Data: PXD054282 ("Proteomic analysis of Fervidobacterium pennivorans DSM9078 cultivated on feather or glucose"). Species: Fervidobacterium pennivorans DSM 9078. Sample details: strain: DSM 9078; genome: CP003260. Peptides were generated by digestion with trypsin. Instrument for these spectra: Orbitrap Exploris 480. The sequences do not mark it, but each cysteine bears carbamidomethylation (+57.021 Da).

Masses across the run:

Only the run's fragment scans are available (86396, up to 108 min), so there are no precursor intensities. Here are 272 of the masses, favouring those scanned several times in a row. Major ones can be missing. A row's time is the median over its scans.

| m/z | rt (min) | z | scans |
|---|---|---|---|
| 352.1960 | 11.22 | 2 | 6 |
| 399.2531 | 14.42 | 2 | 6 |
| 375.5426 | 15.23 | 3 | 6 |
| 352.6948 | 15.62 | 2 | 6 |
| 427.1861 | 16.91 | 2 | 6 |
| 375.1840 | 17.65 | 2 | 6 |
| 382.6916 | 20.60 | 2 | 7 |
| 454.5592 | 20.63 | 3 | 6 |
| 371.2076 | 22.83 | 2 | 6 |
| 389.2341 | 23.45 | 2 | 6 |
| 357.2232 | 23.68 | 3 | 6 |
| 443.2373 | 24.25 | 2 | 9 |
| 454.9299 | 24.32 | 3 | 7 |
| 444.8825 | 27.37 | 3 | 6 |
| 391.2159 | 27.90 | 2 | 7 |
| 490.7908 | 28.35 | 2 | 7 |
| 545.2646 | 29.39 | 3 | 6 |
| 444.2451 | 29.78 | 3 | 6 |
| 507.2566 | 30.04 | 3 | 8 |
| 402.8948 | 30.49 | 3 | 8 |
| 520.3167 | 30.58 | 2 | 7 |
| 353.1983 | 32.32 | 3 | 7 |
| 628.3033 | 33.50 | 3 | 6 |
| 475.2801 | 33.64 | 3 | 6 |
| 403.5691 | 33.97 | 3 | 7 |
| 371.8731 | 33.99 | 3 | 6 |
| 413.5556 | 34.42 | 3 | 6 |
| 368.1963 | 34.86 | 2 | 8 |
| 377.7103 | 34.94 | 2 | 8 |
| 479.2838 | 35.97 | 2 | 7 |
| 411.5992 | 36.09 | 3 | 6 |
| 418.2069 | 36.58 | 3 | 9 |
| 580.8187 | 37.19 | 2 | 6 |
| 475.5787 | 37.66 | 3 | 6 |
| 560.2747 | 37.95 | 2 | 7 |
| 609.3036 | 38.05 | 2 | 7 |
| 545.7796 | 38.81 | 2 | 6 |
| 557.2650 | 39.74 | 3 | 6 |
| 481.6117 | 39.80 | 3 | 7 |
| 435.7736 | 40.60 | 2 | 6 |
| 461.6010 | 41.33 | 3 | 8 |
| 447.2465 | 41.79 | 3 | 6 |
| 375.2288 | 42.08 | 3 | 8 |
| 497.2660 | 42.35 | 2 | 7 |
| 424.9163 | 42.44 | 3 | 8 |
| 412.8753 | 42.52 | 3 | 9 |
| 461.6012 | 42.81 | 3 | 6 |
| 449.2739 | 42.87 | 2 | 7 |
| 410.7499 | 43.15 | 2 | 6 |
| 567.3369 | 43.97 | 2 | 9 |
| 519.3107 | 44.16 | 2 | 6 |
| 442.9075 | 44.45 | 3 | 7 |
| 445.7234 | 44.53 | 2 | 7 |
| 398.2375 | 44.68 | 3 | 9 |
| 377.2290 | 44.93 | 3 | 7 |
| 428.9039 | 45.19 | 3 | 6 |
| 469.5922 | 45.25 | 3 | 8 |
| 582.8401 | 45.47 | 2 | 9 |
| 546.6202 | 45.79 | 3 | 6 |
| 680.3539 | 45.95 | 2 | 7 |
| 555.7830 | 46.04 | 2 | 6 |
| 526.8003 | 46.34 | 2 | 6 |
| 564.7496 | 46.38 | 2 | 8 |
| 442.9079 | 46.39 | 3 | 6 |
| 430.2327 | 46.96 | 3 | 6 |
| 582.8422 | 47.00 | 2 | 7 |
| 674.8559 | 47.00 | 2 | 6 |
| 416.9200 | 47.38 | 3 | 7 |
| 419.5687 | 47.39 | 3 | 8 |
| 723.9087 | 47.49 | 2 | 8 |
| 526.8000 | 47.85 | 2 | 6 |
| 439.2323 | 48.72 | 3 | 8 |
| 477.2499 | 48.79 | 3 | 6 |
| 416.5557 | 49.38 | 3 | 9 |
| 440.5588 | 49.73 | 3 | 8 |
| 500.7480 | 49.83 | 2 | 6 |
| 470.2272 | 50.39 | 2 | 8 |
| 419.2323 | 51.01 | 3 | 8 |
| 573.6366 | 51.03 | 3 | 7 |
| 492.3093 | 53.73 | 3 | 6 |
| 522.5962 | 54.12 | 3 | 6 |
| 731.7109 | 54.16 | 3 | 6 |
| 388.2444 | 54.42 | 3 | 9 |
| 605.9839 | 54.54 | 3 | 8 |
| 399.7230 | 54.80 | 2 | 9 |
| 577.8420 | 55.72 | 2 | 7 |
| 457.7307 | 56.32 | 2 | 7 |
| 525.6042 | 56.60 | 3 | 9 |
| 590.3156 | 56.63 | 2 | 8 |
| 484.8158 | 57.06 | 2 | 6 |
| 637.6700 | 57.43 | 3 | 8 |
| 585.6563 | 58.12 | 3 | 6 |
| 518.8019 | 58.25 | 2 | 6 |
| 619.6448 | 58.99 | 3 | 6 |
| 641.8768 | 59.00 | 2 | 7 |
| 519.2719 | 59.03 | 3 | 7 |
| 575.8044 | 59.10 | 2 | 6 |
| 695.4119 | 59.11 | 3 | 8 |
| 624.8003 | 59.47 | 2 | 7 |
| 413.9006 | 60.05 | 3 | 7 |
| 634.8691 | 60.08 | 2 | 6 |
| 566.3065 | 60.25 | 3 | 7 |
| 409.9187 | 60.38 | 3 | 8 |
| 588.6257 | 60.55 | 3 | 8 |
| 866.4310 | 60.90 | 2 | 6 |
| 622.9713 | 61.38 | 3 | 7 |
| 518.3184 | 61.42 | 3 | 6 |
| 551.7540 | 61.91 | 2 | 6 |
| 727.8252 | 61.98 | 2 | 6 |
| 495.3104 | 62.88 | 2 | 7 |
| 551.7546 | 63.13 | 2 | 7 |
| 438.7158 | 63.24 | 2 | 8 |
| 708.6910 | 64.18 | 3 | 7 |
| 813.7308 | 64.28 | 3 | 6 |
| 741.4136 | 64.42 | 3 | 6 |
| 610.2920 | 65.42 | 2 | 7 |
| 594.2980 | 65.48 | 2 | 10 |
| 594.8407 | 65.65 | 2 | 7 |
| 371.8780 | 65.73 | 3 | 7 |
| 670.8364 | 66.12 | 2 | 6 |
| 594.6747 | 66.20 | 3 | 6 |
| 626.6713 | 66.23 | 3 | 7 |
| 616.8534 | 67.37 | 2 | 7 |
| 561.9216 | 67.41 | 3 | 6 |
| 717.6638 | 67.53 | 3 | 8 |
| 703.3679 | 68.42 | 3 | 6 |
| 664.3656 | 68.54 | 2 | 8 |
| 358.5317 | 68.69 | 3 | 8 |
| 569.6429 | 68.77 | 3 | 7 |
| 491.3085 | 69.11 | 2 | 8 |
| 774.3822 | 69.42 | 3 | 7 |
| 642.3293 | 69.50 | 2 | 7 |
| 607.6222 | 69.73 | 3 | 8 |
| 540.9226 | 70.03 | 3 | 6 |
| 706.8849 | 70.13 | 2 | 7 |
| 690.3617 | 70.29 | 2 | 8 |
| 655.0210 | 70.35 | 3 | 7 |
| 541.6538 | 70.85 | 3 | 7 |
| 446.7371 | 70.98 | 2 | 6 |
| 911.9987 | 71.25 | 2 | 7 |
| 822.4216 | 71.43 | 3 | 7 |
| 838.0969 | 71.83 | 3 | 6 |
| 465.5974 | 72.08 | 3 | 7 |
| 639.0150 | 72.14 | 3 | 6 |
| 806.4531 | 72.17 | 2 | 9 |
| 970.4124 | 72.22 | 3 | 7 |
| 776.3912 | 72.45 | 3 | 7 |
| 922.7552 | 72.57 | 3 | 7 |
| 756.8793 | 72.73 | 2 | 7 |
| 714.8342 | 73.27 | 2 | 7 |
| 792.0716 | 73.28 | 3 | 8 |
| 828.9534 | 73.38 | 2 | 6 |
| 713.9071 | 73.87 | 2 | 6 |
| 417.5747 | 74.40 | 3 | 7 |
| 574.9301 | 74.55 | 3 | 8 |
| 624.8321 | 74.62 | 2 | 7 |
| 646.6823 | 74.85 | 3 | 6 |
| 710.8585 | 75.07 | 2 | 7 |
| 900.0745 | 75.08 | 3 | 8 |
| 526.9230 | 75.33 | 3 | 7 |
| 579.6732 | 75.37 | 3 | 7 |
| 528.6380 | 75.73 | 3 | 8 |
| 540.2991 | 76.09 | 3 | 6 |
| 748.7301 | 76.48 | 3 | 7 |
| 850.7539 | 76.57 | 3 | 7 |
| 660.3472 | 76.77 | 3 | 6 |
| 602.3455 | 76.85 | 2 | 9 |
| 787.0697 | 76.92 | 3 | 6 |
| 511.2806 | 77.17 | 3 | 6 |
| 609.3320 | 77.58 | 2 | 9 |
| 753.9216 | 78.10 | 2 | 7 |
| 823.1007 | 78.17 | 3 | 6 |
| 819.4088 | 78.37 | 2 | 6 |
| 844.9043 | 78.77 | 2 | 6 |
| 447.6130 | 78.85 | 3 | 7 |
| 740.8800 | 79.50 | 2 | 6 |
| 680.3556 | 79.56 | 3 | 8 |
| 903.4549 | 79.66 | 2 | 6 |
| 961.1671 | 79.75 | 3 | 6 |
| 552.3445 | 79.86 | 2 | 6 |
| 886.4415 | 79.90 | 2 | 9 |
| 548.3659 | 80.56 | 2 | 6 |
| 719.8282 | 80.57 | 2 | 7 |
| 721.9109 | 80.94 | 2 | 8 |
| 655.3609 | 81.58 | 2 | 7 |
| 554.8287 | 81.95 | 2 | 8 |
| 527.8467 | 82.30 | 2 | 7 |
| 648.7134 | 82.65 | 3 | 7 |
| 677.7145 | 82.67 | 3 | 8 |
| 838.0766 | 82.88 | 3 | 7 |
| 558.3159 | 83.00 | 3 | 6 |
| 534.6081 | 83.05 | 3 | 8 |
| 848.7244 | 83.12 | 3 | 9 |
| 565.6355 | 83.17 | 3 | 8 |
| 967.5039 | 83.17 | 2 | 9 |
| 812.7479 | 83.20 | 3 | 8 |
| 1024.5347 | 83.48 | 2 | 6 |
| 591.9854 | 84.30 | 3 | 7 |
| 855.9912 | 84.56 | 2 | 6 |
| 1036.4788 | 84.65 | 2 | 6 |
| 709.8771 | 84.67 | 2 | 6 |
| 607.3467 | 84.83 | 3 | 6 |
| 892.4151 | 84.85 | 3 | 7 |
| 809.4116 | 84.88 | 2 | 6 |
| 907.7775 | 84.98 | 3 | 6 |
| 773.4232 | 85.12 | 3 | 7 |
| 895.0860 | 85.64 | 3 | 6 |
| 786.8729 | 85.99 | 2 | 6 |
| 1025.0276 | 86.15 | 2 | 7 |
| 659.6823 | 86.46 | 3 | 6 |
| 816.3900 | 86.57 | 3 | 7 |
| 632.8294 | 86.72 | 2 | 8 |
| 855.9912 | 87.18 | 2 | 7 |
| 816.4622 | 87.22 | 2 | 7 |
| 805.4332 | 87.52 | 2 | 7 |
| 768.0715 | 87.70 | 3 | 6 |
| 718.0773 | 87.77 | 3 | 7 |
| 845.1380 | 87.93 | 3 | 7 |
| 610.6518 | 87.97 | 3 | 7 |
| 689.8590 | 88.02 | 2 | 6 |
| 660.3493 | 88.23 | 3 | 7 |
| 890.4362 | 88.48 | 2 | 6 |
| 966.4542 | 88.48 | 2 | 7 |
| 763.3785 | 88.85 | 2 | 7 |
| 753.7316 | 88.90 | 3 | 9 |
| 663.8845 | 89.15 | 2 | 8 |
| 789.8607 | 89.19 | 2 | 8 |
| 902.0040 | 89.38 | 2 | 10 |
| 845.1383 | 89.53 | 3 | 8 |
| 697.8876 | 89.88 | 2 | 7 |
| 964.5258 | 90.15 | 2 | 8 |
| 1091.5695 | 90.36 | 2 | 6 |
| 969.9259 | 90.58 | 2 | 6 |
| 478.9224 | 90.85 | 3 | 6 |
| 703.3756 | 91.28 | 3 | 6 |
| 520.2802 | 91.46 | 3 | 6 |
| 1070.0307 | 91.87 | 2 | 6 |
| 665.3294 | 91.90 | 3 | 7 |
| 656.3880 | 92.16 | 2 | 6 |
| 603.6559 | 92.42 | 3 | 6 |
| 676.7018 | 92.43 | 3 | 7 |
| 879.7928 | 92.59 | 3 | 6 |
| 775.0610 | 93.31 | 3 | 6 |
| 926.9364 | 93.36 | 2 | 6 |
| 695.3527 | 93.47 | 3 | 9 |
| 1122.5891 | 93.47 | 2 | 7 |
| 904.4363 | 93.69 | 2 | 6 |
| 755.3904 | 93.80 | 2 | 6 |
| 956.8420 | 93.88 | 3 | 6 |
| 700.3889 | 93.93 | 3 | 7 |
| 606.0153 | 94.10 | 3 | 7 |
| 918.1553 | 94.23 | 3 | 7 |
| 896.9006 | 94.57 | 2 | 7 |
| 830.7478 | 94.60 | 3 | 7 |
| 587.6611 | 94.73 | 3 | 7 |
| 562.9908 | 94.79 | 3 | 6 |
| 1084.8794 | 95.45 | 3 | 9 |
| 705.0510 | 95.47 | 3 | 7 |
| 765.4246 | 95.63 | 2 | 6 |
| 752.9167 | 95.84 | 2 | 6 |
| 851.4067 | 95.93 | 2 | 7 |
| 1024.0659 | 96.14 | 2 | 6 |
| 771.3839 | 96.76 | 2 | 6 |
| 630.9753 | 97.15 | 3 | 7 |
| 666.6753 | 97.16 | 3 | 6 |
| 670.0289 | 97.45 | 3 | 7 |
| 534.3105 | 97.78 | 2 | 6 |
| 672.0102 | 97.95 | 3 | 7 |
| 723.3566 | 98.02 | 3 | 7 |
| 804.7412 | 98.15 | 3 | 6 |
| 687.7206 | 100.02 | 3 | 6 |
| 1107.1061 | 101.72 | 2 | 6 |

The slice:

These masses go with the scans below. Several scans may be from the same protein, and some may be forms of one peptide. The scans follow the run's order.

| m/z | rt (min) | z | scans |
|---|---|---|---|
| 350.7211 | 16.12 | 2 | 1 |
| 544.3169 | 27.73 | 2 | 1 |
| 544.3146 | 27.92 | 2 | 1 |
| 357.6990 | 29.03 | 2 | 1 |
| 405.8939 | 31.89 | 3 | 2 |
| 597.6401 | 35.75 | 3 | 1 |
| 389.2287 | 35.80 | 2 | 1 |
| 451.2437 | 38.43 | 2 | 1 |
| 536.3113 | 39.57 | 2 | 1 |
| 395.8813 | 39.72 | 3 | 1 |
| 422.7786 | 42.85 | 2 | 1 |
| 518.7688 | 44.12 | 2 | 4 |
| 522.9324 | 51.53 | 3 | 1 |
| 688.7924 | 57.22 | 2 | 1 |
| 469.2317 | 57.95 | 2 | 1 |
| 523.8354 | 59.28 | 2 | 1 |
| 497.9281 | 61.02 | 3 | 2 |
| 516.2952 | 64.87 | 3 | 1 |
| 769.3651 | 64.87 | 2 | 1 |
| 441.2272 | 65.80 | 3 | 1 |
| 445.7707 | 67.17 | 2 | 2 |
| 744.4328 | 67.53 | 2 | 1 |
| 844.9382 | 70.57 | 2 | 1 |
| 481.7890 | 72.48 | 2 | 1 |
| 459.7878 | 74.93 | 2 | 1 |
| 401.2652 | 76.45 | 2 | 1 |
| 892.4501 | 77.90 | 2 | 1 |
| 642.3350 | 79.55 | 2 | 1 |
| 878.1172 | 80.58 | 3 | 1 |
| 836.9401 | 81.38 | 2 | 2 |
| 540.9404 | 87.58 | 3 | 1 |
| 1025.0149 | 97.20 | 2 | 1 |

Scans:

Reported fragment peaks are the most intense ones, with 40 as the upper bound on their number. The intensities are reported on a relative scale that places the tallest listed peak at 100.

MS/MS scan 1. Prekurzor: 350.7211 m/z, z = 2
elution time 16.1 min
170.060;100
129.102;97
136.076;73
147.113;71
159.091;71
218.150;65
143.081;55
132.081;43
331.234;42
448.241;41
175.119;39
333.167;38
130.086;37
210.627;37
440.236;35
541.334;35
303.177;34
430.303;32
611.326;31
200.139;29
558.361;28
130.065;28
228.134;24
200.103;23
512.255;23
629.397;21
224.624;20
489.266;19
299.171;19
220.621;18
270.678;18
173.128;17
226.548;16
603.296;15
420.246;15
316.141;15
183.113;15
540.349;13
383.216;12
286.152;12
Labelled peaks: 147.113 -> y1+, 218.150 -> y2+, 331.234 -> y3+, 430.303 -> y4+, 558.361 -> y5+, 629.397 -> y6+, 143.081 -> b2+, 129.102 -> y1-H2O+, 130.086 -> y1-NH3+, 200.139 -> y2-H2O+, 541.334 -> y5-NH3+, 299.171 -> int AQV
Peptide: AAQVIAK, 99%
Protein: Malic enzyme (Ferpe_0524, H9UAW9)

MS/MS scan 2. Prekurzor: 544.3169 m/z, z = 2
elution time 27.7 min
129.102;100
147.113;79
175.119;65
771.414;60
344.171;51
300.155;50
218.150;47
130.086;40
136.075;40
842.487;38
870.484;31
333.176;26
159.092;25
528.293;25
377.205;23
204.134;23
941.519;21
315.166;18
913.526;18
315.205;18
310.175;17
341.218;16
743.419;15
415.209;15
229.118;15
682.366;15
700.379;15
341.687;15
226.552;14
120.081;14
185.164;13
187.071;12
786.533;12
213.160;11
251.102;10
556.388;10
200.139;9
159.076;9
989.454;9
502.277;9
Labelled peaks: 147.113 -> y1+, 218.150 -> y2+, 502.277 -> b4+, 700.379 -> b6+, 771.414 -> b7+, 870.484 -> b8+, 941.519 -> b9+, 129.102 -> y1-H2O+, 130.086 -> y1-NH3+, 200.139 -> y2-H2O+, 682.366 -> b6-H2O+, 341.687 -> b6-H2O++, 377.205 -> b7-H2O++, 743.419 -> a7+, 842.487 -> a8+, 913.526 -> a9+, 300.155 -> int TPT, 120.081 -> Imm-F
Peptide: RFPTPTAVAK, 99%
Protein: Exodeoxyribonuclease 7 large subunit (Ferpe_1832, H9UEE0)

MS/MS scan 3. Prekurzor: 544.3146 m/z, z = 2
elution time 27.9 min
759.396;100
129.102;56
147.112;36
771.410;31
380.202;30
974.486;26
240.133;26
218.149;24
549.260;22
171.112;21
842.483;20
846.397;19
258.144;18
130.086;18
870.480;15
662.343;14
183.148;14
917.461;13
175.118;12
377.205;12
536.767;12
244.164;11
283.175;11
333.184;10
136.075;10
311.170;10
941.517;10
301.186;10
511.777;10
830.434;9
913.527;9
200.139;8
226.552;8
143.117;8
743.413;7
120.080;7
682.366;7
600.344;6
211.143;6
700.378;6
The same precursor as scan 2 and at about the same time. Recurring here: that scan's b6+, b7+, b8+, b9+, y1+ and y2+.
Labelled peaks: 147.112 -> y1+, 218.149 -> y2+, 700.378 -> b6+, 771.410 -> b7+, 870.480 -> b8+, 941.517 -> b9+, 129.102 -> y1-H2O+, 130.086 -> y1-NH3+, 200.139 -> y2-H2O+, 682.366 -> b6-H2O+, 377.205 -> b7-H2O++, 743.413 -> a7+, 842.483 -> a8+, 913.527 -> a9+, 120.080 -> Imm-F
Peptide: RFPTPTAVAK, 90%
Protein: Exodeoxyribonuclease 7 large subunit (Ferpe_1832, H9UEE0)
Further peaks fit a co-eluting peptide: LGSAPLSEGTR, 2+, precursor 544.29. Ions: 171.112 -> b2+, 175.118 -> y1+, 258.144 -> b3+, 333.184 -> y3+, 549.260 -> y5+, 662.343 -> y6+, 759.396 -> y7+, 830.434 -> y8+, 917.461 -> y9+, 974.486 -> y10+

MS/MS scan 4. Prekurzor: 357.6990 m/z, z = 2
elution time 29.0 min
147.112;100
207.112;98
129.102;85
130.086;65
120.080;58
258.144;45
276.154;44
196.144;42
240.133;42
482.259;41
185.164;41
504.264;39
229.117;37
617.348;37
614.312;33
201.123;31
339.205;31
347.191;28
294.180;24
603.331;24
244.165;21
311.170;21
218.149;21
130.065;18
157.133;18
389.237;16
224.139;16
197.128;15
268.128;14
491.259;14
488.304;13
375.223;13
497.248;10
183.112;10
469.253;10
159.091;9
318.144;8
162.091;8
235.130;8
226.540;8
Labelled peaks: no assignments
Peptide: unassigned

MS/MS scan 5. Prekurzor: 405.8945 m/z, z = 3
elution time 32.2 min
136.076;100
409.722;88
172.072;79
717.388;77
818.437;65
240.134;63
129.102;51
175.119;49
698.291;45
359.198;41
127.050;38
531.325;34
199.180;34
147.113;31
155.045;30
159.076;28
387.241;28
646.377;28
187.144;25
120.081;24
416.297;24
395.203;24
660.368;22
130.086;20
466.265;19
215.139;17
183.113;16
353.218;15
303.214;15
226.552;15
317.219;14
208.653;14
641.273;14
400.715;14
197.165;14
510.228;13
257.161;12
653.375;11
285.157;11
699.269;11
Labelled peaks: 175.119 -> y1+, 303.214 -> y2+, 416.297 -> y3+, 208.653 -> y3++, 531.325 -> y4+, 660.368 -> y5+, 717.388 -> y6+, 359.198 -> y6++, 818.437 -> y7+, 409.722 -> y7++, 466.265 -> y8++, 172.072 -> b2+, 285.157 -> b3+, 400.715 -> y7-H2O++, 155.045 -> b2-NH3+, 257.161 -> a3+, 159.076 -> int TG, 187.144 -> int LT-CO, 215.139 -> int LT
Peptide: GNILTGEDIKR, 99%
Protein: Malic enzyme (Ferpe_0524, H9UAW9)

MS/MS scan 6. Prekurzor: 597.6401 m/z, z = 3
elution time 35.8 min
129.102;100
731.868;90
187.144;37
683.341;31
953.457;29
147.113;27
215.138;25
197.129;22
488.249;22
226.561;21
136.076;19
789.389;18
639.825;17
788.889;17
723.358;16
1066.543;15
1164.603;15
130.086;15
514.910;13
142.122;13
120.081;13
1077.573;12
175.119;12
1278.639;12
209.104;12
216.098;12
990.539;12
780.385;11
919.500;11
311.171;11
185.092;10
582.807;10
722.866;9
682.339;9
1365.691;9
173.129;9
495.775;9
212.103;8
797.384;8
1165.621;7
Labelled peaks: 147.113 -> y1+, 919.500 -> y7+, 990.539 -> y8+, 495.775 -> y8++, 1077.573 -> y9+, 1164.603 -> y10+, 582.807 -> y10++, 1278.639 -> y11+, 639.825 -> y11++, 1365.691 -> y12+, 683.341 -> y12++, 731.868 -> y13++, 488.249 -> y13+++, 788.889 -> y14++, 215.138 -> b2+, 129.102 -> y1-H2O+, 130.086 -> y1-NH3+, 722.866 -> y13-H2O++, 723.358 -> y13-NH3++, 780.385 -> y14-NH3++, 197.129 -> b2-H2O+, 311.171 -> b3-H2O+, 187.144 -> a2+, 185.092 -> int PS, 212.103 -> int NP, 216.098 -> int TN, 789.389 -> y14++ iso1
Peptide: LTNPSNSSATLRECLK, 99%
Protein: Malic enzyme (Ferpe_0524, H9UAW9)

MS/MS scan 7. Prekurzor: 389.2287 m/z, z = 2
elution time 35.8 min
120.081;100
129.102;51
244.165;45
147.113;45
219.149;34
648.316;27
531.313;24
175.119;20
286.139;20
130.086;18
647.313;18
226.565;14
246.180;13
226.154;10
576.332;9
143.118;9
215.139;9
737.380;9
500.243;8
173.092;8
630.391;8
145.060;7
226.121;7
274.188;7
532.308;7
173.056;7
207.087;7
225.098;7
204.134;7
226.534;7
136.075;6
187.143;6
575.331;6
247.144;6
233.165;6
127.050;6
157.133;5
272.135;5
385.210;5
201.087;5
Labelled peaks: 147.113 -> y1+, 246.180 -> y2+, 531.313 -> y5+, 247.144 -> b2+, 129.102 -> y1-H2O+, 130.086 -> y1-NH3+, 219.149 -> a2+, 286.139 -> int VAD, 385.210 -> int VADV, 120.081 -> Imm-F
Peptide: FVADVVK, 95%
Protein: Exodeoxyribonuclease 7 large subunit (Ferpe_1832, H9UEE0)

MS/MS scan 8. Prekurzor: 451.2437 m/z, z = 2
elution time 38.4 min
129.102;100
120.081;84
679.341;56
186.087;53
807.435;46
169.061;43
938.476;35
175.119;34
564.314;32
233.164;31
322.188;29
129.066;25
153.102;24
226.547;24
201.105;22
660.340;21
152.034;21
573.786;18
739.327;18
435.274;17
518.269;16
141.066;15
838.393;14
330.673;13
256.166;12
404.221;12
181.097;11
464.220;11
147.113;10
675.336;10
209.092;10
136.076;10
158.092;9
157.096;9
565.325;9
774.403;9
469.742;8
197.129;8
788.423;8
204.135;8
Labelled peaks: 147.113 -> y1+, 204.135 -> y2+, 464.220 -> y4+, 660.340 -> y6+, 330.673 -> y6++, 129.066 -> b2+, 129.102 -> y1-H2O+
Peptide: GALPVMEGK, 85%
Protein: Malic enzyme (Ferpe_0524, H9UAW9)

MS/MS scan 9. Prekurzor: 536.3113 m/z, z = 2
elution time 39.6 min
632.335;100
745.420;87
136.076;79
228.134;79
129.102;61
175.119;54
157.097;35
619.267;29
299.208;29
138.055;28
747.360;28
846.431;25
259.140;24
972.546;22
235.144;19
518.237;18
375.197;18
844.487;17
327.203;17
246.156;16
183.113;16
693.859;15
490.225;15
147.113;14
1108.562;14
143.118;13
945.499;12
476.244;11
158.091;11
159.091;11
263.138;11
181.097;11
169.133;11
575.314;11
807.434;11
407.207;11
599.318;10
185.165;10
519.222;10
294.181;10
Labelled peaks: 175.119 -> y1+, 246.156 -> y2+, 375.197 -> y3+, 476.244 -> y4+, 575.314 -> y5+, 632.335 -> y6+, 745.420 -> y7+, 844.487 -> y8+, 972.546 -> y10+, 157.097 -> b2+, 228.134 -> b3+, 327.203 -> b4+, 158.091 -> y1-NH3+, 129.102 -> a2+, 299.208 -> a4+
Peptide: VGAVIGVTEAR, 99%
Protein: Exodeoxyribonuclease 7 large subunit (Ferpe_1832, H9UEE0)

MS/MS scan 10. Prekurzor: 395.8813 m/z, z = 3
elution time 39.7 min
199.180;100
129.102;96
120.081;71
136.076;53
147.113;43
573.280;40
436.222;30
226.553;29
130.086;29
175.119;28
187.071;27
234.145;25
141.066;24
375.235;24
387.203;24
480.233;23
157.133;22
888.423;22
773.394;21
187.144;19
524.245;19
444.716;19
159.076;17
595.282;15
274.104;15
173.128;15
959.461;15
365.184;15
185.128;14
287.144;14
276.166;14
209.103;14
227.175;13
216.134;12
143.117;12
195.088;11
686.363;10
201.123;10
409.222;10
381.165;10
Labelled peaks: 147.113 -> y1+, 234.145 -> y2+, 365.184 -> y3+, 436.222 -> y4+, 573.280 -> y5+, 287.144 -> y5++, 686.363 -> y6+, 773.394 -> y7+, 387.203 -> y7++, 888.423 -> y8+, 444.716 -> y8++, 959.461 -> y9+, 480.233 -> y9++, 227.175 -> b2+, 129.102 -> y1-H2O+, 130.086 -> y1-NH3+, 216.134 -> y2-H2O+, 199.180 -> a2+, 157.133 -> int IA-CO, 159.076 -> int AD-CO, 173.128 -> int SL-CO, 185.128 -> int IA, 187.071 -> int AD, 201.123 -> int SL, 209.103 -> int HA, 274.104 -> int ADS, 409.222 -> int SLHA
Peptide: LIADSLHAMSK, 99%
Protein: Exodeoxyribonuclease 7 large subunit (Ferpe_1832, H9UEE0)

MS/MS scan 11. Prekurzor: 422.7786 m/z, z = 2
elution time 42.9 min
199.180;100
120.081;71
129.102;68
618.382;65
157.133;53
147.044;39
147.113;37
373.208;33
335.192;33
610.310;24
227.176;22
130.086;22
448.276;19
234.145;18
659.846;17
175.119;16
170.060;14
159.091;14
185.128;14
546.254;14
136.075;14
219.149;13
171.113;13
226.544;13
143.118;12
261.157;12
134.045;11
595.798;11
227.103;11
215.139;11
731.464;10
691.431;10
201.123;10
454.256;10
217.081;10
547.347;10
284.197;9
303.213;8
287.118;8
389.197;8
Labelled peaks: 147.113 -> y1+, 234.145 -> y2+, 335.192 -> y3+, 448.276 -> y4+, 547.347 -> y5+, 618.382 -> y6+, 731.464 -> y7+, 227.176 -> b2+, 129.102 -> y1-H2O+, 130.086 -> y1-NH3+, 199.180 -> a2+, 284.197 -> int IAV
Peptide: LIAVITSK, 99%
Protein: Exodeoxyribonuclease 7 large subunit (Ferpe_1832, H9UEE0)

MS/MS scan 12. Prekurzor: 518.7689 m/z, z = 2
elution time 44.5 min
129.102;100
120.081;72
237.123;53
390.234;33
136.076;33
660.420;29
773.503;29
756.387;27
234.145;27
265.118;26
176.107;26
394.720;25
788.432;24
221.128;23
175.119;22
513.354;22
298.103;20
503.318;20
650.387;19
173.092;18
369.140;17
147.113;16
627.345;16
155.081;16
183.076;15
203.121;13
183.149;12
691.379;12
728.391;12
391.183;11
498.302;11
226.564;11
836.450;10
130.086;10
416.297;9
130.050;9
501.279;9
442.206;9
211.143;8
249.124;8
Labelled peaks: 147.113 -> y1+, 234.145 -> y2+, 390.234 -> y4+, 503.318 -> y5+, 650.387 -> y6+, 836.450 -> y8+, 129.102 -> y1-H2O+, 130.086 -> y1-NH3+, 183.076 -> b2-H2O+, 298.103 -> b3-H2O+, 369.140 -> b4-H2O+, 173.092 -> a2+, 120.081 -> Imm-F
Peptide: EADAFIGVSK, 99%
Protein: Malic enzyme (Ferpe_0524, H9UAW9)
Further peaks fit a co-eluting peptide: TYIFPIRK, 2+, precursor 519.31. Ions: 265.118 -> b2+, 416.297 -> y3+, 513.354 -> y4+, 660.420 -> y5+, 773.503 -> y6+

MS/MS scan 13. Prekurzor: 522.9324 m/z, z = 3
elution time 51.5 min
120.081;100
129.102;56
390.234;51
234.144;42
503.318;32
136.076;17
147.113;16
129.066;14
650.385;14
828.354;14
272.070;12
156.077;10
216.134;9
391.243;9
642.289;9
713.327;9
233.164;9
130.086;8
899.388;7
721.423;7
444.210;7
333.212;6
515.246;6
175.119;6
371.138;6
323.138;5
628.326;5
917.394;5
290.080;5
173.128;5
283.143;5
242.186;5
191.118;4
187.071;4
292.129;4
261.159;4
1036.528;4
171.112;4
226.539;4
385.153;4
Against scan 12, this peptide measures about 530.25 Da heavier. The peaks in common include that scan's y1+, y2+, y4+, y5+ and y6+.
Labelled peaks: 147.113 -> y1+, 234.144 -> y2+, 333.212 -> y3+, 390.234 -> y4+, 503.318 -> y5+, 650.385 -> y6+, 721.423 -> y7+, 1036.528 -> y10+, 290.080 -> b2+, 917.394 -> b8+, 129.102 -> y1-H2O+, 130.086 -> y1-NH3+, 216.134 -> y2-H2O+, 272.070 -> b2-H2O+, 385.153 -> b3-H2O+, 642.289 -> b5-H2O+, 713.327 -> b6-H2O+, 828.354 -> b7-H2O+, 899.388 -> b8-H2O+, 171.112 -> int IG, 187.071 -> int AD, 233.164 -> int FI-CO, 242.186 -> int LK, 261.159 -> int FI, 444.210 -> int KEAD, 120.081 -> Imm-F
Peptide: ECLKEADAFIGVSK, 99%
Protein: Malic enzyme (Ferpe_0524, H9UAW9)

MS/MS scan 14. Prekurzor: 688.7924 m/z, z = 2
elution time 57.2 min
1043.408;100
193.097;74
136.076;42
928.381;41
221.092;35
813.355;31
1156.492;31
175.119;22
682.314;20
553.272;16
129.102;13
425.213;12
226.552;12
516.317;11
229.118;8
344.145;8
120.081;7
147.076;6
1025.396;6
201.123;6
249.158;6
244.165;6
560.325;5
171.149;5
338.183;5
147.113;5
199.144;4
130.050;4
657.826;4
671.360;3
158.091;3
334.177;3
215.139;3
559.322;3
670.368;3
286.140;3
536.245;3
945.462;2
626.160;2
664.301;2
Labelled peaks: 175.119 -> y1+, 338.183 -> y2+, 425.213 -> y3+, 553.272 -> y4+, 682.314 -> y5+, 813.355 -> y6+, 928.381 -> y7+, 1043.408 -> y8+, 1156.492 -> y9+, 221.092 -> b2+, 334.177 -> b3+, 158.091 -> y1-NH3+, 536.245 -> y4-NH3+, 664.301 -> y5-H2O+, 1025.396 -> y8-H2O+, 193.097 -> a2+, 201.123 -> int ID-CO, 229.118 -> int ID, 344.145 -> int IDD, 136.076 -> Imm-Y
Peptide: GYIDDMEQSYR, 99%
Protein: Exodeoxyribonuclease 7 large subunit (Ferpe_1832, H9UEE0)

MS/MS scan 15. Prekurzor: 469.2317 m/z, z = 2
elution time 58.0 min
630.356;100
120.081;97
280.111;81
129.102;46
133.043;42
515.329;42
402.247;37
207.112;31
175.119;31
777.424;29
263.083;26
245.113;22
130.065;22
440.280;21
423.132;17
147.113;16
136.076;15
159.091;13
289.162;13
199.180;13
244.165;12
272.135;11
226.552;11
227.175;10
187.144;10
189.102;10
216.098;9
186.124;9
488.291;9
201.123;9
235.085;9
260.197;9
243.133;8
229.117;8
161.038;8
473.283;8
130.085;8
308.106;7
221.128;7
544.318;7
Labelled peaks: 175.119 -> y1+, 289.162 -> y2+, 402.247 -> y3+, 515.329 -> y4+, 630.356 -> y5+, 777.424 -> y6+, 308.106 -> b2+, 423.132 -> b3+, 272.135 -> y2-NH3+, 133.043 -> a1+, 280.111 -> a2+, 199.180 -> int IL-CO, 201.123 -> int DI-CO, 227.175 -> int IL, 229.117 -> int DI, 120.081 -> Imm-F
Peptide: CFDILNR, 99%
Protein: Malic enzyme (Ferpe_0524, H9UAW9)

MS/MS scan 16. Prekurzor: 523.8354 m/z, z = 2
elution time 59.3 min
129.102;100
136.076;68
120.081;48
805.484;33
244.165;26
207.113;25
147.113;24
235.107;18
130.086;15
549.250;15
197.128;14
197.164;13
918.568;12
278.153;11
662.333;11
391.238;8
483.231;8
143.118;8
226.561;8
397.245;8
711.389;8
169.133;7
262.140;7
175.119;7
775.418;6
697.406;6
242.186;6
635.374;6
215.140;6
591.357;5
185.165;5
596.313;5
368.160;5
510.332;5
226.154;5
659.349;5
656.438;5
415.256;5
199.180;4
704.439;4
Labelled peaks: 147.113 -> y1+, 278.153 -> y2+, 391.238 -> y3+, 591.357 -> y5+, 704.439 -> y6+, 805.484 -> y7+, 918.568 -> y8+, 242.186 -> b2+, 656.438 -> b6+, 129.102 -> y1-H2O+, 130.086 -> y1-NH3+, 415.256 -> int ITLS
Peptide: KITLSILMK, 99%
Protein: Malic enzyme (Ferpe_0524, H9UAW9)
Further peaks fit a co-eluting peptide: IKCPVVVLIGTEDK, 3+, precursor 524.30. Ions: 262.140 -> y2+, 549.250 -> y5+, 662.333 -> y6+, 697.406 -> b6+, 775.418 -> y7+

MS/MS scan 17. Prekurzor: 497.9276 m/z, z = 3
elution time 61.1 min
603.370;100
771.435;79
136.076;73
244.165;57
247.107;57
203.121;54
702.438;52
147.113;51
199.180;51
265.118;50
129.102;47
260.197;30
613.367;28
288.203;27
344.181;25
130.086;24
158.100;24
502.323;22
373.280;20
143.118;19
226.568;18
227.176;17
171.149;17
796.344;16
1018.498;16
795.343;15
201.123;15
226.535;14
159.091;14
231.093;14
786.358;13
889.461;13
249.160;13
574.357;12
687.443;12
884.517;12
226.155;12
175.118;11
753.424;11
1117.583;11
Labelled peaks: 147.113 -> y1+, 244.165 -> y2+, 129.102 -> y1-H2O+, 130.086 -> y1-NH3+, 226.155 -> y2-H2O+, 203.121 -> a2+, 136.076 -> Imm-Y
Peptide: MVEPDRYMILPK, 60%
Protein: Malic enzyme (Ferpe_0524, H9UAW9), if the peptide is right
Further peaks fit a co-eluting peptide: EYVTELLK, 2+, precursor 497.78. Ions: 260.197 -> y2+, 373.280 -> y3+, 502.323 -> y4+, 603.370 -> y5+, 702.438 -> y6+

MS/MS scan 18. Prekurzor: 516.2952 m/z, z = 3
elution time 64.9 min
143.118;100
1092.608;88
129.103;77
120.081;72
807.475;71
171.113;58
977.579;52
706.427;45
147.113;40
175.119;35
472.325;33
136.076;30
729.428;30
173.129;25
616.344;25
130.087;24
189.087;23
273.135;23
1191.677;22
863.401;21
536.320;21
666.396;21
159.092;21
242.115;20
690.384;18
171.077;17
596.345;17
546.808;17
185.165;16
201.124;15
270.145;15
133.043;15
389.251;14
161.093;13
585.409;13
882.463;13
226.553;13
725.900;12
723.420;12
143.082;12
Labelled peaks: 175.119 -> y1+, 472.325 -> y4+, 585.409 -> y5+, 666.396 -> y11++, 723.420 -> y12++, 863.401 -> b7+, 136.076 -> Imm-Y
Peptide: TNNVRYDVIAIIR, 90%
Protein: Exodeoxyribonuclease 7 large subunit (Ferpe_1832, H9UEE0)
Further peaks fit a co-eluting peptide: VASTVDGLTGLFNKK, 3+, precursor 517.29. Ions: 147.113 -> y1+, 171.113 -> b2+, 389.251 -> y3+, 536.320 -> y4+, 706.427 -> y6+, 807.475 -> y7+, 977.579 -> y9+, 1092.608 -> y10+, 1191.677 -> y11+

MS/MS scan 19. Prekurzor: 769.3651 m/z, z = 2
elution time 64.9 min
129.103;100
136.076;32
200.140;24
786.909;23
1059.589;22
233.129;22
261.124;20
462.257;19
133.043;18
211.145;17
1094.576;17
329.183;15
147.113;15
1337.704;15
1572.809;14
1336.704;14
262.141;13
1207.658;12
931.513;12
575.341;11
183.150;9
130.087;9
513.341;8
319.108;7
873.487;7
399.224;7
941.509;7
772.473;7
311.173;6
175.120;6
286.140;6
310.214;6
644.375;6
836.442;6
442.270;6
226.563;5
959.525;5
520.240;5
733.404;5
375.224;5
Labelled peaks: no assignments
Peptide: no confident match

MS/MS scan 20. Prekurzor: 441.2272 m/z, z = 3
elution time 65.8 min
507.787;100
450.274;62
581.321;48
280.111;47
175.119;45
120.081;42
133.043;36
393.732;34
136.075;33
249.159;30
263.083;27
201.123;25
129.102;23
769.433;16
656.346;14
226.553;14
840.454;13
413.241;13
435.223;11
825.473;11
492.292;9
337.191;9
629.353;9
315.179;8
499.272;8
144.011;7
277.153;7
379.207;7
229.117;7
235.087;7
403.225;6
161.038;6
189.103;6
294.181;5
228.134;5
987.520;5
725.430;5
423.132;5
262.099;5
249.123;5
Labelled peaks: 175.119 -> y1+, 337.191 -> y5++, 393.732 -> y6++, 450.274 -> y7++, 507.787 -> y8++, 581.321 -> y9++, 423.132 -> b3+, 656.346 -> y5-NH3+, 769.433 -> y6-NH3+, 499.272 -> y8-NH3++, 133.043 -> a1+, 280.111 -> a2+, 435.223 -> p-H2O+++, 201.123 -> int DI-CO, 228.134 -> int LN, 229.117 -> int DI, 120.081 -> Imm-F
Peptide: CFDILNRLDR, 99%
Protein: Malic enzyme (Ferpe_0524, H9UAW9)

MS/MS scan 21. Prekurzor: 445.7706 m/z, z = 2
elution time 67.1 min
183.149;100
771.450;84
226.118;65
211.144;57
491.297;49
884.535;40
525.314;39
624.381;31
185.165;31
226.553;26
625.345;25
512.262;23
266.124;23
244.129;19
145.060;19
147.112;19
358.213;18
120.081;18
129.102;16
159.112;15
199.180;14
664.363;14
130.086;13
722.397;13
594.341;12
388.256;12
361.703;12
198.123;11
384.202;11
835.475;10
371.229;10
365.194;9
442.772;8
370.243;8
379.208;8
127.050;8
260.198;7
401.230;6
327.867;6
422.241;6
Labelled peaks: 147.112 -> y1+, 422.241 -> y4+, 664.363 -> y6+, 129.102 -> y1-H2O+, 130.086 -> y1-NH3+, 199.180 -> a2+, 120.081 -> Imm-F
Peptide: LLLEFGAK, 90%
Protein: Malic enzyme (Ferpe_0524, H9UAW9)
Further peaks fit a co-eluting peptide: GSVIPLFVHQIK, 3+, precursor 446.60. Ions: 145.060 -> b2+, 244.129 -> b3+, 260.198 -> y2+, 388.256 -> y3+, 525.314 -> y4+, 624.381 -> y5+, 771.450 -> y6+, 884.535 -> y7+

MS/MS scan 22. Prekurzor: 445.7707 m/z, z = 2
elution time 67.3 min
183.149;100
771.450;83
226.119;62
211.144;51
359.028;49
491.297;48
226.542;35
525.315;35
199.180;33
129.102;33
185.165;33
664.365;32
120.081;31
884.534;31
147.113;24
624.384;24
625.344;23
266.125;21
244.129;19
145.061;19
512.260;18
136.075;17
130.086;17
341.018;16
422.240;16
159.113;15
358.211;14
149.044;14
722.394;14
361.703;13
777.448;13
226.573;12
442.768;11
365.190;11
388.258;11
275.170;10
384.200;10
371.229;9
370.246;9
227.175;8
Same precursor as scan 21 and at about the same time. Recurring here: that scan's y1+, y4+ and y6+.
Labelled peaks: 147.113 -> y1+, 275.170 -> y3+, 422.240 -> y4+, 664.365 -> y6+, 777.448 -> y7+, 227.175 -> b2+, 129.102 -> y1-H2O+, 130.086 -> y1-NH3+, 199.180 -> a2+, 120.081 -> Imm-F
Peptide: LLLEFGAK, 99%
Protein: Malic enzyme (Ferpe_0524, H9UAW9)
Further peaks fit a co-eluting peptide: GSVIPLFVHQIK, 3+, precursor 446.60. Ions: 145.061 -> b2+, 244.129 -> b3+, 388.258 -> y3+, 525.315 -> y4+, 624.384 -> y5+, 771.450 -> y6+, 884.534 -> y7+

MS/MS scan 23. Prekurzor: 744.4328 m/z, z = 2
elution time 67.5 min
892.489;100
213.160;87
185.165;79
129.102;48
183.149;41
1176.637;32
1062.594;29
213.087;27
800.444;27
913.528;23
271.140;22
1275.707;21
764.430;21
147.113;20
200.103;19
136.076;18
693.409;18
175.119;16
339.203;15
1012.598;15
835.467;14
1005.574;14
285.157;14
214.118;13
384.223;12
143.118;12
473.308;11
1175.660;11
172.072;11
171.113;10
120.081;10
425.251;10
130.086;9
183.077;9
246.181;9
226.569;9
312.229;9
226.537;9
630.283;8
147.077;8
Labelled peaks: 147.113 -> y1+, 246.181 -> y2+, 473.308 -> y4+, 764.430 -> y7+, 835.467 -> y8+, 892.489 -> y9+, 1005.574 -> y10+, 1062.594 -> y11+, 1176.637 -> y12+, 1275.707 -> y13+, 213.160 -> b2+, 312.229 -> b3+, 129.102 -> y1-H2O+, 130.086 -> y1-NH3+, 185.165 -> a2+, 143.118 -> int GI-CO, 171.113 -> int GI, 172.072 -> int NG, 200.103 -> int GAA, 214.118 -> int VN, 271.140 -> int VNG, 285.157 -> int NGI, 384.223 -> int VNGI, 136.076 -> Imm-Y
Peptide: IVVNGIGAAGYNIVK, 99%
Protein: Malic enzyme (Ferpe_0524, H9UAW9)

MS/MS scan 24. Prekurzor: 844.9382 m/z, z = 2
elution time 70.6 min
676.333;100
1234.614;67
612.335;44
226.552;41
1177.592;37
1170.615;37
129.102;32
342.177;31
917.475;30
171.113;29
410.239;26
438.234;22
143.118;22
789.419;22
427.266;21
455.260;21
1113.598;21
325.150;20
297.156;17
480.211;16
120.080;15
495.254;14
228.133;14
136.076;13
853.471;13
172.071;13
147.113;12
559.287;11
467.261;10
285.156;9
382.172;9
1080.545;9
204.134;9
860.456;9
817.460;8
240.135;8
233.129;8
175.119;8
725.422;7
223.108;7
Labelled peaks: 147.113 -> y1+, 204.134 -> y2+, 480.211 -> y4+, 676.333 -> y6+, 789.419 -> y7+, 860.456 -> y8+, 917.475 -> y9+, 1080.545 -> y10+, 1177.592 -> y11+, 1234.614 -> y12+, 171.113 -> b2+, 228.133 -> b3+, 342.177 -> b4+, 455.260 -> b5+, 129.102 -> y1-H2O+, 612.335 -> y6-CH4SO+, 725.422 -> y7-CH4SO+, 1113.598 -> y11-CH4SO+, 1170.615 -> y12-CH4SO+, 325.150 -> b4-NH3+, 438.234 -> b5-NH3+, 495.254 -> b6-NH3+, 143.118 -> a2+, 427.266 -> a5+, 172.071 -> int GN, 285.156 -> int LGN, 136.076 -> Imm-Y
Peptide: GLGNIGPYGALPVM[Oxidation]EGK, 99%
Protein: Malic enzyme (Ferpe_0524, H9UAW9)

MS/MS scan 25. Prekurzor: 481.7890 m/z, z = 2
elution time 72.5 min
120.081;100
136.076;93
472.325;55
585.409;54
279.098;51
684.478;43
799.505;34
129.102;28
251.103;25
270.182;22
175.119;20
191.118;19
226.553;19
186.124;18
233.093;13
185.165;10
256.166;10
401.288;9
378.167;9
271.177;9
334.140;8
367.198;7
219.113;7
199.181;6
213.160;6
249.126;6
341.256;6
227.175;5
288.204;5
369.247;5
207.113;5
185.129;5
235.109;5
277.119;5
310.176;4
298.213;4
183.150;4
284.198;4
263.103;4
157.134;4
Against scan 18, the neutral mass is about 584.30 Da lighter. Shared peaks include that scan's y1+, y4+ and y5+. Shifted by that mass: scan 18's b7+ to 279.098 (b2+ here).
Labelled peaks: 175.119 -> y1+, 288.204 -> y2+, 401.288 -> y3+, 472.325 -> y4+, 585.409 -> y5+, 684.478 -> y6+, 799.505 -> y7+, 279.098 -> b2+, 378.167 -> b3+, 271.177 -> y2-NH3+, 251.103 -> a2+, 157.134 -> int IA-CO, 185.129 -> int IA, 185.165 -> int VI-CO, 199.181 -> int II-CO, 213.160 -> int VI, 227.175 -> int II, 284.198 -> int VIA, 298.213 -> int IAI, 136.076 -> Imm-Y
Peptide: YDVIAIIR, 99%
Protein: Exodeoxyribonuclease 7 large subunit (Ferpe_1832, H9UEE0)

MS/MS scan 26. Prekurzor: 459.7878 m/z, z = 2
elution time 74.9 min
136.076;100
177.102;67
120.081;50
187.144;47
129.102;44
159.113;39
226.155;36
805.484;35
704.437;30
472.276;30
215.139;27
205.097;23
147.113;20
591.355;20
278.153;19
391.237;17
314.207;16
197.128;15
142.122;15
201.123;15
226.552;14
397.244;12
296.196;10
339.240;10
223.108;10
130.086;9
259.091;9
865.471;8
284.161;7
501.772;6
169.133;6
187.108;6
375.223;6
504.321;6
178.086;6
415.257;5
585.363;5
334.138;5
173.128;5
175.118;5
Compared with scan 16, this peptide measures about 128.10 Da lighter. Recurring here: that scan's y1+, y2+, y3+, y5+, y6+ and y7+.
Labelled peaks: 147.113 -> y1+, 278.153 -> y2+, 391.237 -> y3+, 504.321 -> y4+, 591.355 -> y5+, 704.437 -> y6+, 805.484 -> y7+, 215.139 -> b2+, 415.257 -> b4+, 129.102 -> y1-H2O+, 130.086 -> y1-NH3+, 197.128 -> b2-H2O+, 397.244 -> b4-H2O+, 187.144 -> a2+, 296.196 -> int LSI-H2O, 314.207 -> int LSI
Peptide: ITLSILMK, 99%
Protein: Malic enzyme (Ferpe_0524, H9UAW9)

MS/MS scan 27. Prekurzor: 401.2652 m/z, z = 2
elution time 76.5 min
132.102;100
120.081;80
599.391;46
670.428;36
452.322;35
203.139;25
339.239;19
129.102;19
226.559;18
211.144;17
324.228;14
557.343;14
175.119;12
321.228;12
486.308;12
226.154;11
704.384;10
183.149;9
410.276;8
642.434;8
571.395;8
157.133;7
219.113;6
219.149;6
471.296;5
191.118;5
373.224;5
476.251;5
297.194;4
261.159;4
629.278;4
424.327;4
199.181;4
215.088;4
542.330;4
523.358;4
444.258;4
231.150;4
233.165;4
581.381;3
Labelled peaks: 132.102 -> y1+, 203.139 -> y2+, 226.154 -> b2+, 339.239 -> b3+, 452.322 -> b4+, 599.391 -> b5+, 670.428 -> b6+, 321.228 -> b3-H2O+, 581.381 -> b5-H2O+, 424.327 -> a4+, 571.395 -> a5+, 642.434 -> a6+, 183.149 -> int PI-CO, 191.118 -> int FA-CO, 211.144 -> int PI, 219.113 -> int FA, 233.165 -> int IF-CO, 261.159 -> int IF, 324.228 -> int PII, 471.296 -> int PIIF, 542.330 -> int PIIFA, 120.081 -> Imm-F
Peptide: KPIIFAL, 95%
Protein: Malic enzyme (Ferpe_0524, H9UAW9)

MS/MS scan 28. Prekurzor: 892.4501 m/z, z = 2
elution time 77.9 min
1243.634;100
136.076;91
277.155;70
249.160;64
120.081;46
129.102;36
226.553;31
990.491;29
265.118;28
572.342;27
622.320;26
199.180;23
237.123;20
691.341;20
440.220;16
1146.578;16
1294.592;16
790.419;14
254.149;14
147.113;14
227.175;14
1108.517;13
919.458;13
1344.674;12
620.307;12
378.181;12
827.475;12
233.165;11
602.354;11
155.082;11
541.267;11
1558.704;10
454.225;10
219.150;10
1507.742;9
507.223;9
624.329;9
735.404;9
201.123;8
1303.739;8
Labelled peaks: 147.113 -> y1+, 378.181 -> y3+, 507.223 -> y4+, 620.307 -> y5+, 691.341 -> y6+, 790.419 -> y7+, 919.458 -> y8+, 990.491 -> y9+, 1146.578 -> y11+, 1243.634 -> y12+, 622.320 -> y12++, 1344.674 -> y13+, 1507.742 -> y14+, 277.155 -> b2+, 440.220 -> b3+, 541.267 -> b4+, 129.102 -> y1-H2O+, 201.123 -> y2-NH3+, 249.160 -> a2+, 155.082 -> int PG, 237.123 -> int YT-CO, 254.149 -> int PGV, 265.118 -> int YT, 136.076 -> Imm-Y
Peptide: YLYTPGVAEVALECAK, 99%
Protein: Malic enzyme (Ferpe_0524, H9UAW9)
Further peaks fit a co-eluting peptide: LITYWDEEYPQSLK, 2+, precursor 892.94. Ions: 227.175 -> b2+, 572.342 -> y5+, 735.404 -> y6+, 1108.517 -> y9+, 1294.592 -> y10+, 1558.704 -> y12+

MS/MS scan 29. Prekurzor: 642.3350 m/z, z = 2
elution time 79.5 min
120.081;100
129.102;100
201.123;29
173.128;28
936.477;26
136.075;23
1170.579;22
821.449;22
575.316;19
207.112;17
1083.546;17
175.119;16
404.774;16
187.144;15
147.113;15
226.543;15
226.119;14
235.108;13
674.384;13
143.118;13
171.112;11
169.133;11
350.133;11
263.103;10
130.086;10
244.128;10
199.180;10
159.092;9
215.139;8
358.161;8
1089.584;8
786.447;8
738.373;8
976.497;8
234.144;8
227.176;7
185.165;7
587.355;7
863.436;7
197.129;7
Labelled peaks: 147.113 -> y1+, 234.144 -> y2+, 575.316 -> y5+, 674.384 -> y6+, 821.449 -> y7+, 936.477 -> y8+, 1083.546 -> y9+, 1170.579 -> y10+, 201.123 -> b2+, 129.102 -> y1-H2O+, 130.086 -> y1-NH3+, 173.128 -> a2+, 207.112 -> int SF-CO, 235.108 -> int SF, 263.103 -> int FD, 350.133 -> int SFD, 120.081 -> Imm-F
Peptide: ISFDFVNNISK, 99%
Protein: Exodeoxyribonuclease 7 large subunit (Ferpe_1832, H9UEE0)

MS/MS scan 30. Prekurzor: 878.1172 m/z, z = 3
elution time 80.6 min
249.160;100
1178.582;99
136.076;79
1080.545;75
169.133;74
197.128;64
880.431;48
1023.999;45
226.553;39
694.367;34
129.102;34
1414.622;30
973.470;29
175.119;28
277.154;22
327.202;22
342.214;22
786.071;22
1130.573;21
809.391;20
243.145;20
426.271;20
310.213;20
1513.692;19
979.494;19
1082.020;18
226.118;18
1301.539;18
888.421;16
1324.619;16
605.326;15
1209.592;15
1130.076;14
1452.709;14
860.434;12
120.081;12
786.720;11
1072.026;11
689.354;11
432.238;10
Labelled peaks: 175.119 -> y1+, 432.238 -> y3+, 694.367 -> y5+, 809.391 -> y6+, 880.431 -> y7+, 979.494 -> y8+, 1080.545 -> y9+, 1209.592 -> y10+, 1324.619 -> y11+, 1452.709 -> y12+, 888.421 -> y15++, 973.470 -> y17++, 1023.999 -> y18++, 1130.076 -> y20++, 786.071 -> y21+++, 277.154 -> b2+, 1072.026 -> y19-NH3++, 249.160 -> a2+, 169.133 -> int PV-CO, 197.128 -> int PV, 310.213 -> int IPV, 136.076 -> Imm-Y, 1130.573 -> y20++ iso1
Peptide: YIPVLTGIGHEKDETVADYVAWR, 99%
Protein: Exodeoxyribonuclease 7 large subunit (Ferpe_1832, H9UEE0)
Further peaks fit a co-eluting peptide: NKVLDEMYEVMGEAK, 2+, precursor 878.42. Ions: 243.145 -> b2+, 342.214 -> b3+, 1301.539 -> y11+, 1414.622 -> y12+, 1513.692 -> y13+

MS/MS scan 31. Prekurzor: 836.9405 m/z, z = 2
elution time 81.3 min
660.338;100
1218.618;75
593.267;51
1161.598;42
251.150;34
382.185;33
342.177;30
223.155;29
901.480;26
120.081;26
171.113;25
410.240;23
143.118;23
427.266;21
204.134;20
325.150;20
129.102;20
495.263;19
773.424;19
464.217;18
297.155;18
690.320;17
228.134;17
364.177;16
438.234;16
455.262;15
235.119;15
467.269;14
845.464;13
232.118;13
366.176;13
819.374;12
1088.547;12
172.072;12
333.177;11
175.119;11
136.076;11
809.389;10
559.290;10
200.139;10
Against scan 24, this peptide measures about 16.00 Da lighter. The peaks in common include that scan's b2+, b3+, b4+, b5+ and y2+. Shifted by that mass: scan 24's y4+ to 464.217, y6+ to 660.338, y7+ to 773.424, y9+ to 901.480, y11+ to 1161.598.
Labelled peaks: 204.134 -> y2+, 333.177 -> y3+, 464.217 -> y4+, 660.338 -> y6+, 773.424 -> y7+, 901.480 -> y9+, 1161.598 -> y11+, 1218.618 -> y12+, 171.113 -> b2+, 228.134 -> b3+, 342.177 -> b4+, 455.262 -> b5+, 129.102 -> y1-H2O+, 325.150 -> b4-NH3+, 438.234 -> b5-NH3+, 143.118 -> a2+, 200.139 -> a3+, 427.266 -> a5+, 172.072 -> int GN, 136.076 -> Imm-Y
Peptide: GLGNIGPYGALPVMEGK, 99%
Protein: Malic enzyme (Ferpe_0524, H9UAW9)

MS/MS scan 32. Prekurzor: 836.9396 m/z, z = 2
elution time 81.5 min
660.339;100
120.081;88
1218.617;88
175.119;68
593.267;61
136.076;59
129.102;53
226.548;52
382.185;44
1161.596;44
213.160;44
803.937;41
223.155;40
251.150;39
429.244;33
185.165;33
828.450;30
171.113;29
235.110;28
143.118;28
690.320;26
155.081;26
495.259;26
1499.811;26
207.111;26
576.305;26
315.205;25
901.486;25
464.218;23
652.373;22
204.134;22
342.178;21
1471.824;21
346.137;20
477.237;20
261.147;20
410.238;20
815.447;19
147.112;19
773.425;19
The same precursor as scan 31 and at about the same time. Recurring here: that scan's b4+, y2+, y4+, y6+, y7+, y9+, y11+ and y12+.
Labelled peaks: 147.112 -> y1+, 204.134 -> y2+, 464.218 -> y4+, 660.339 -> y6+, 773.425 -> y7+, 901.486 -> y9+, 1161.596 -> y11+, 1218.617 -> y12+, 171.113 -> b2+, 342.178 -> b4+, 129.102 -> y1-H2O+, 495.259 -> b6-NH3+, 143.118 -> a2+, 136.076 -> Imm-Y
Peptide: GLGNIGPYGALPVMEGK, 99%
Protein: Malic enzyme (Ferpe_0524, H9UAW9)

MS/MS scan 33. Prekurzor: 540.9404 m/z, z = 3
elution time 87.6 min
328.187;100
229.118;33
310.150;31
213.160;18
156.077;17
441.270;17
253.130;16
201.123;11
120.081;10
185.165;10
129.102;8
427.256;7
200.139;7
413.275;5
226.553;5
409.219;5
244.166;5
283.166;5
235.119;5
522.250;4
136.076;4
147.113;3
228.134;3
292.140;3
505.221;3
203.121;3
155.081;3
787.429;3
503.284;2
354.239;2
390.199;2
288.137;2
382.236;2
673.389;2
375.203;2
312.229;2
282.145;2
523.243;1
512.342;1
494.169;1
Labelled peaks: 147.113 -> y1+, 390.199 -> y3+, 503.284 -> y4+, 673.389 -> y6+, 787.429 -> y7+, 228.134 -> b2+, 375.203 -> b3+, 129.102 -> y1-H2O+, 200.139 -> a2+, 494.169 -> int FACD, 120.081 -> Imm-F
Peptide: NIFACDINGLLNEK, 99%
Protein: Malic enzyme (Ferpe_0524, H9UAW9)

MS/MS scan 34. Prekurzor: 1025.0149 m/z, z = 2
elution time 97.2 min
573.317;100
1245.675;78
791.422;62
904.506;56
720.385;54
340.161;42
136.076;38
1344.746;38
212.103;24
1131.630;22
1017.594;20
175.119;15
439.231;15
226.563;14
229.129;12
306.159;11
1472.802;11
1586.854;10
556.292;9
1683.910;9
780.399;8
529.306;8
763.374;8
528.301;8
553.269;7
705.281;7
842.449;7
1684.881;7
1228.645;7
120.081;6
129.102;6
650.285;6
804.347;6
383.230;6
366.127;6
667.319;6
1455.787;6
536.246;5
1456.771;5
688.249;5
Labelled peaks: 175.119 -> y1+, 306.159 -> y2+, 573.317 -> y5+, 720.385 -> y6+, 791.422 -> y7+, 904.506 -> y8+, 1017.594 -> y9+, 1131.630 -> y10+, 1245.675 -> y11+, 1344.746 -> y12+, 1472.802 -> y13+, 1586.854 -> y14+, 1683.910 -> y15+, 842.449 -> y15++, 366.127 -> b3+, 705.281 -> b6+, 804.347 -> b7+, 556.292 -> y5-NH3+, 1228.645 -> y11-NH3+, 1455.787 -> y13-NH3+, 688.249 -> b6-NH3+, 212.103 -> int PN, 340.161 -> int PNQ, 439.231 -> int PNQV, 553.269 -> int PNQVN, 667.319 -> int PNQVNN, 120.081 -> Imm-F, 136.076 -> Imm-Y
Peptide: SDYPNQVNNLLAFPGIMR, 99%
Protein: Malic enzyme (Ferpe_0524, H9UAW9)

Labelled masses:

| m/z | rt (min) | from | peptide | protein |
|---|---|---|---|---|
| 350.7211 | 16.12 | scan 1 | AAQVIAK | Malic enzyme (H9UAW9) |
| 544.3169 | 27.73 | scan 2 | RFPTPTAVAK | Exodeoxyribonuclease 7 large subunit (H9UEE0) |
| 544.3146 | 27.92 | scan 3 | RFPTPTAVAK | Exodeoxyribonuclease 7 large subunit (H9UEE0) |
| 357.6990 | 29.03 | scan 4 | unknown | - |
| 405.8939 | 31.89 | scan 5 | GNILTGEDIKR | Malic enzyme (H9UAW9) |
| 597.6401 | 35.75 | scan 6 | LTNPSNSSATLRECLK | Malic enzyme (H9UAW9) |
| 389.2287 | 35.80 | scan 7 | FVADVVK | Exodeoxyribonuclease 7 large subunit (H9UEE0) |
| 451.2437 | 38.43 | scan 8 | GALPVMEGK | Malic enzyme (H9UAW9) |
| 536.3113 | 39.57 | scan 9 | VGAVIGVTEAR | Exodeoxyribonuclease 7 large subunit (H9UEE0) |
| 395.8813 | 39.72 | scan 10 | LIADSLHAMSK | Exodeoxyribonuclease 7 large subunit (H9UEE0) |
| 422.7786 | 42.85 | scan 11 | LIAVITSK | Exodeoxyribonuclease 7 large subunit (H9UEE0) |
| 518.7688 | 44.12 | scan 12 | EADAFIGVSK | Malic enzyme (H9UAW9) |
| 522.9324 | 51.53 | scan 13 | ECLKEADAFIGVSK | Malic enzyme (H9UAW9) |
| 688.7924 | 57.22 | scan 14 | GYIDDMEQSYR | Exodeoxyribonuclease 7 large subunit (H9UEE0) |
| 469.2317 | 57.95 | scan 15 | CFDILNR | Malic enzyme (H9UAW9) |
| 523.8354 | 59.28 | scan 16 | KITLSILMK | Malic enzyme (H9UAW9) |
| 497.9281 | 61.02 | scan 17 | MVEPDRYMILPK (uncertain) | Malic enzyme (H9UAW9), if the peptide is right |
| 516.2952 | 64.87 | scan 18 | TNNVRYDVIAIIR | Exodeoxyribonuclease 7 large subunit (H9UEE0) |
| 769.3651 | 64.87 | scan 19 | unknown | - |
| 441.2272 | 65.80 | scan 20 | CFDILNRLDR | Malic enzyme (H9UAW9) |
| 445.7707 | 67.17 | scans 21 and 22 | LLLEFGAK | Malic enzyme (H9UAW9) |
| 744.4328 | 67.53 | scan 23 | IVVNGIGAAGYNIVK | Malic enzyme (H9UAW9) |
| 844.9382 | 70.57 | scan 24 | GLGNIGPYGALPVM[Oxidation]EGK | Malic enzyme (H9UAW9) |
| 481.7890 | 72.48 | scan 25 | YDVIAIIR | Exodeoxyribonuclease 7 large subunit (H9UEE0) |
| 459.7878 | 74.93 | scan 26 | ITLSILMK | Malic enzyme (H9UAW9) |
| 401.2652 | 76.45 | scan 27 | KPIIFAL | Malic enzyme (H9UAW9) |
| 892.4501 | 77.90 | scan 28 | YLYTPGVAEVALECAK | Malic enzyme (H9UAW9) |
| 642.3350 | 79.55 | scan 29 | ISFDFVNNISK | Exodeoxyribonuclease 7 large subunit (H9UEE0) |
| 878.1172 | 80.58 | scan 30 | YIPVLTGIGHEKDETVADYVAWR | Exodeoxyribonuclease 7 large subunit (H9UEE0) |
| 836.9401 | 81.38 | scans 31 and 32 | GLGNIGPYGALPVMEGK | Malic enzyme (H9UAW9) |
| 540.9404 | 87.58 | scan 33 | NIFACDINGLLNEK | Malic enzyme (H9UAW9) |
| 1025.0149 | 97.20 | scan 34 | SDYPNQVNNLLAFPGIMR | Malic enzyme (H9UAW9) |

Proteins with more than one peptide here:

- Scans 1, 5, 6, 8, 12, 13, 15, 16, 20, 21, 22, 23, 24, 26, 27, 28, 31, 32, 33 and 34: 17 peptides of Malic enzyme (Ferpe_0524, H9UAW9). These scans cover residues 29-44, 70-86, 135-144, 182-218, 231-267, 271-277, 302-319 and 327-342 of its 373 residues. Scan 17 may belong here too.
- Scans 2, 3, 7, 9, 10, 11, 14, 18, 25, 29 and 30: 10 peptides of Exodeoxyribonuclease 7 large subunit (Ferpe_1832, H9UEE0). These scans cover residues 40-46, 164-171, 222-234, 260-292, 300-310, 316-326, 370-380 and 392-402 of its 493 residues.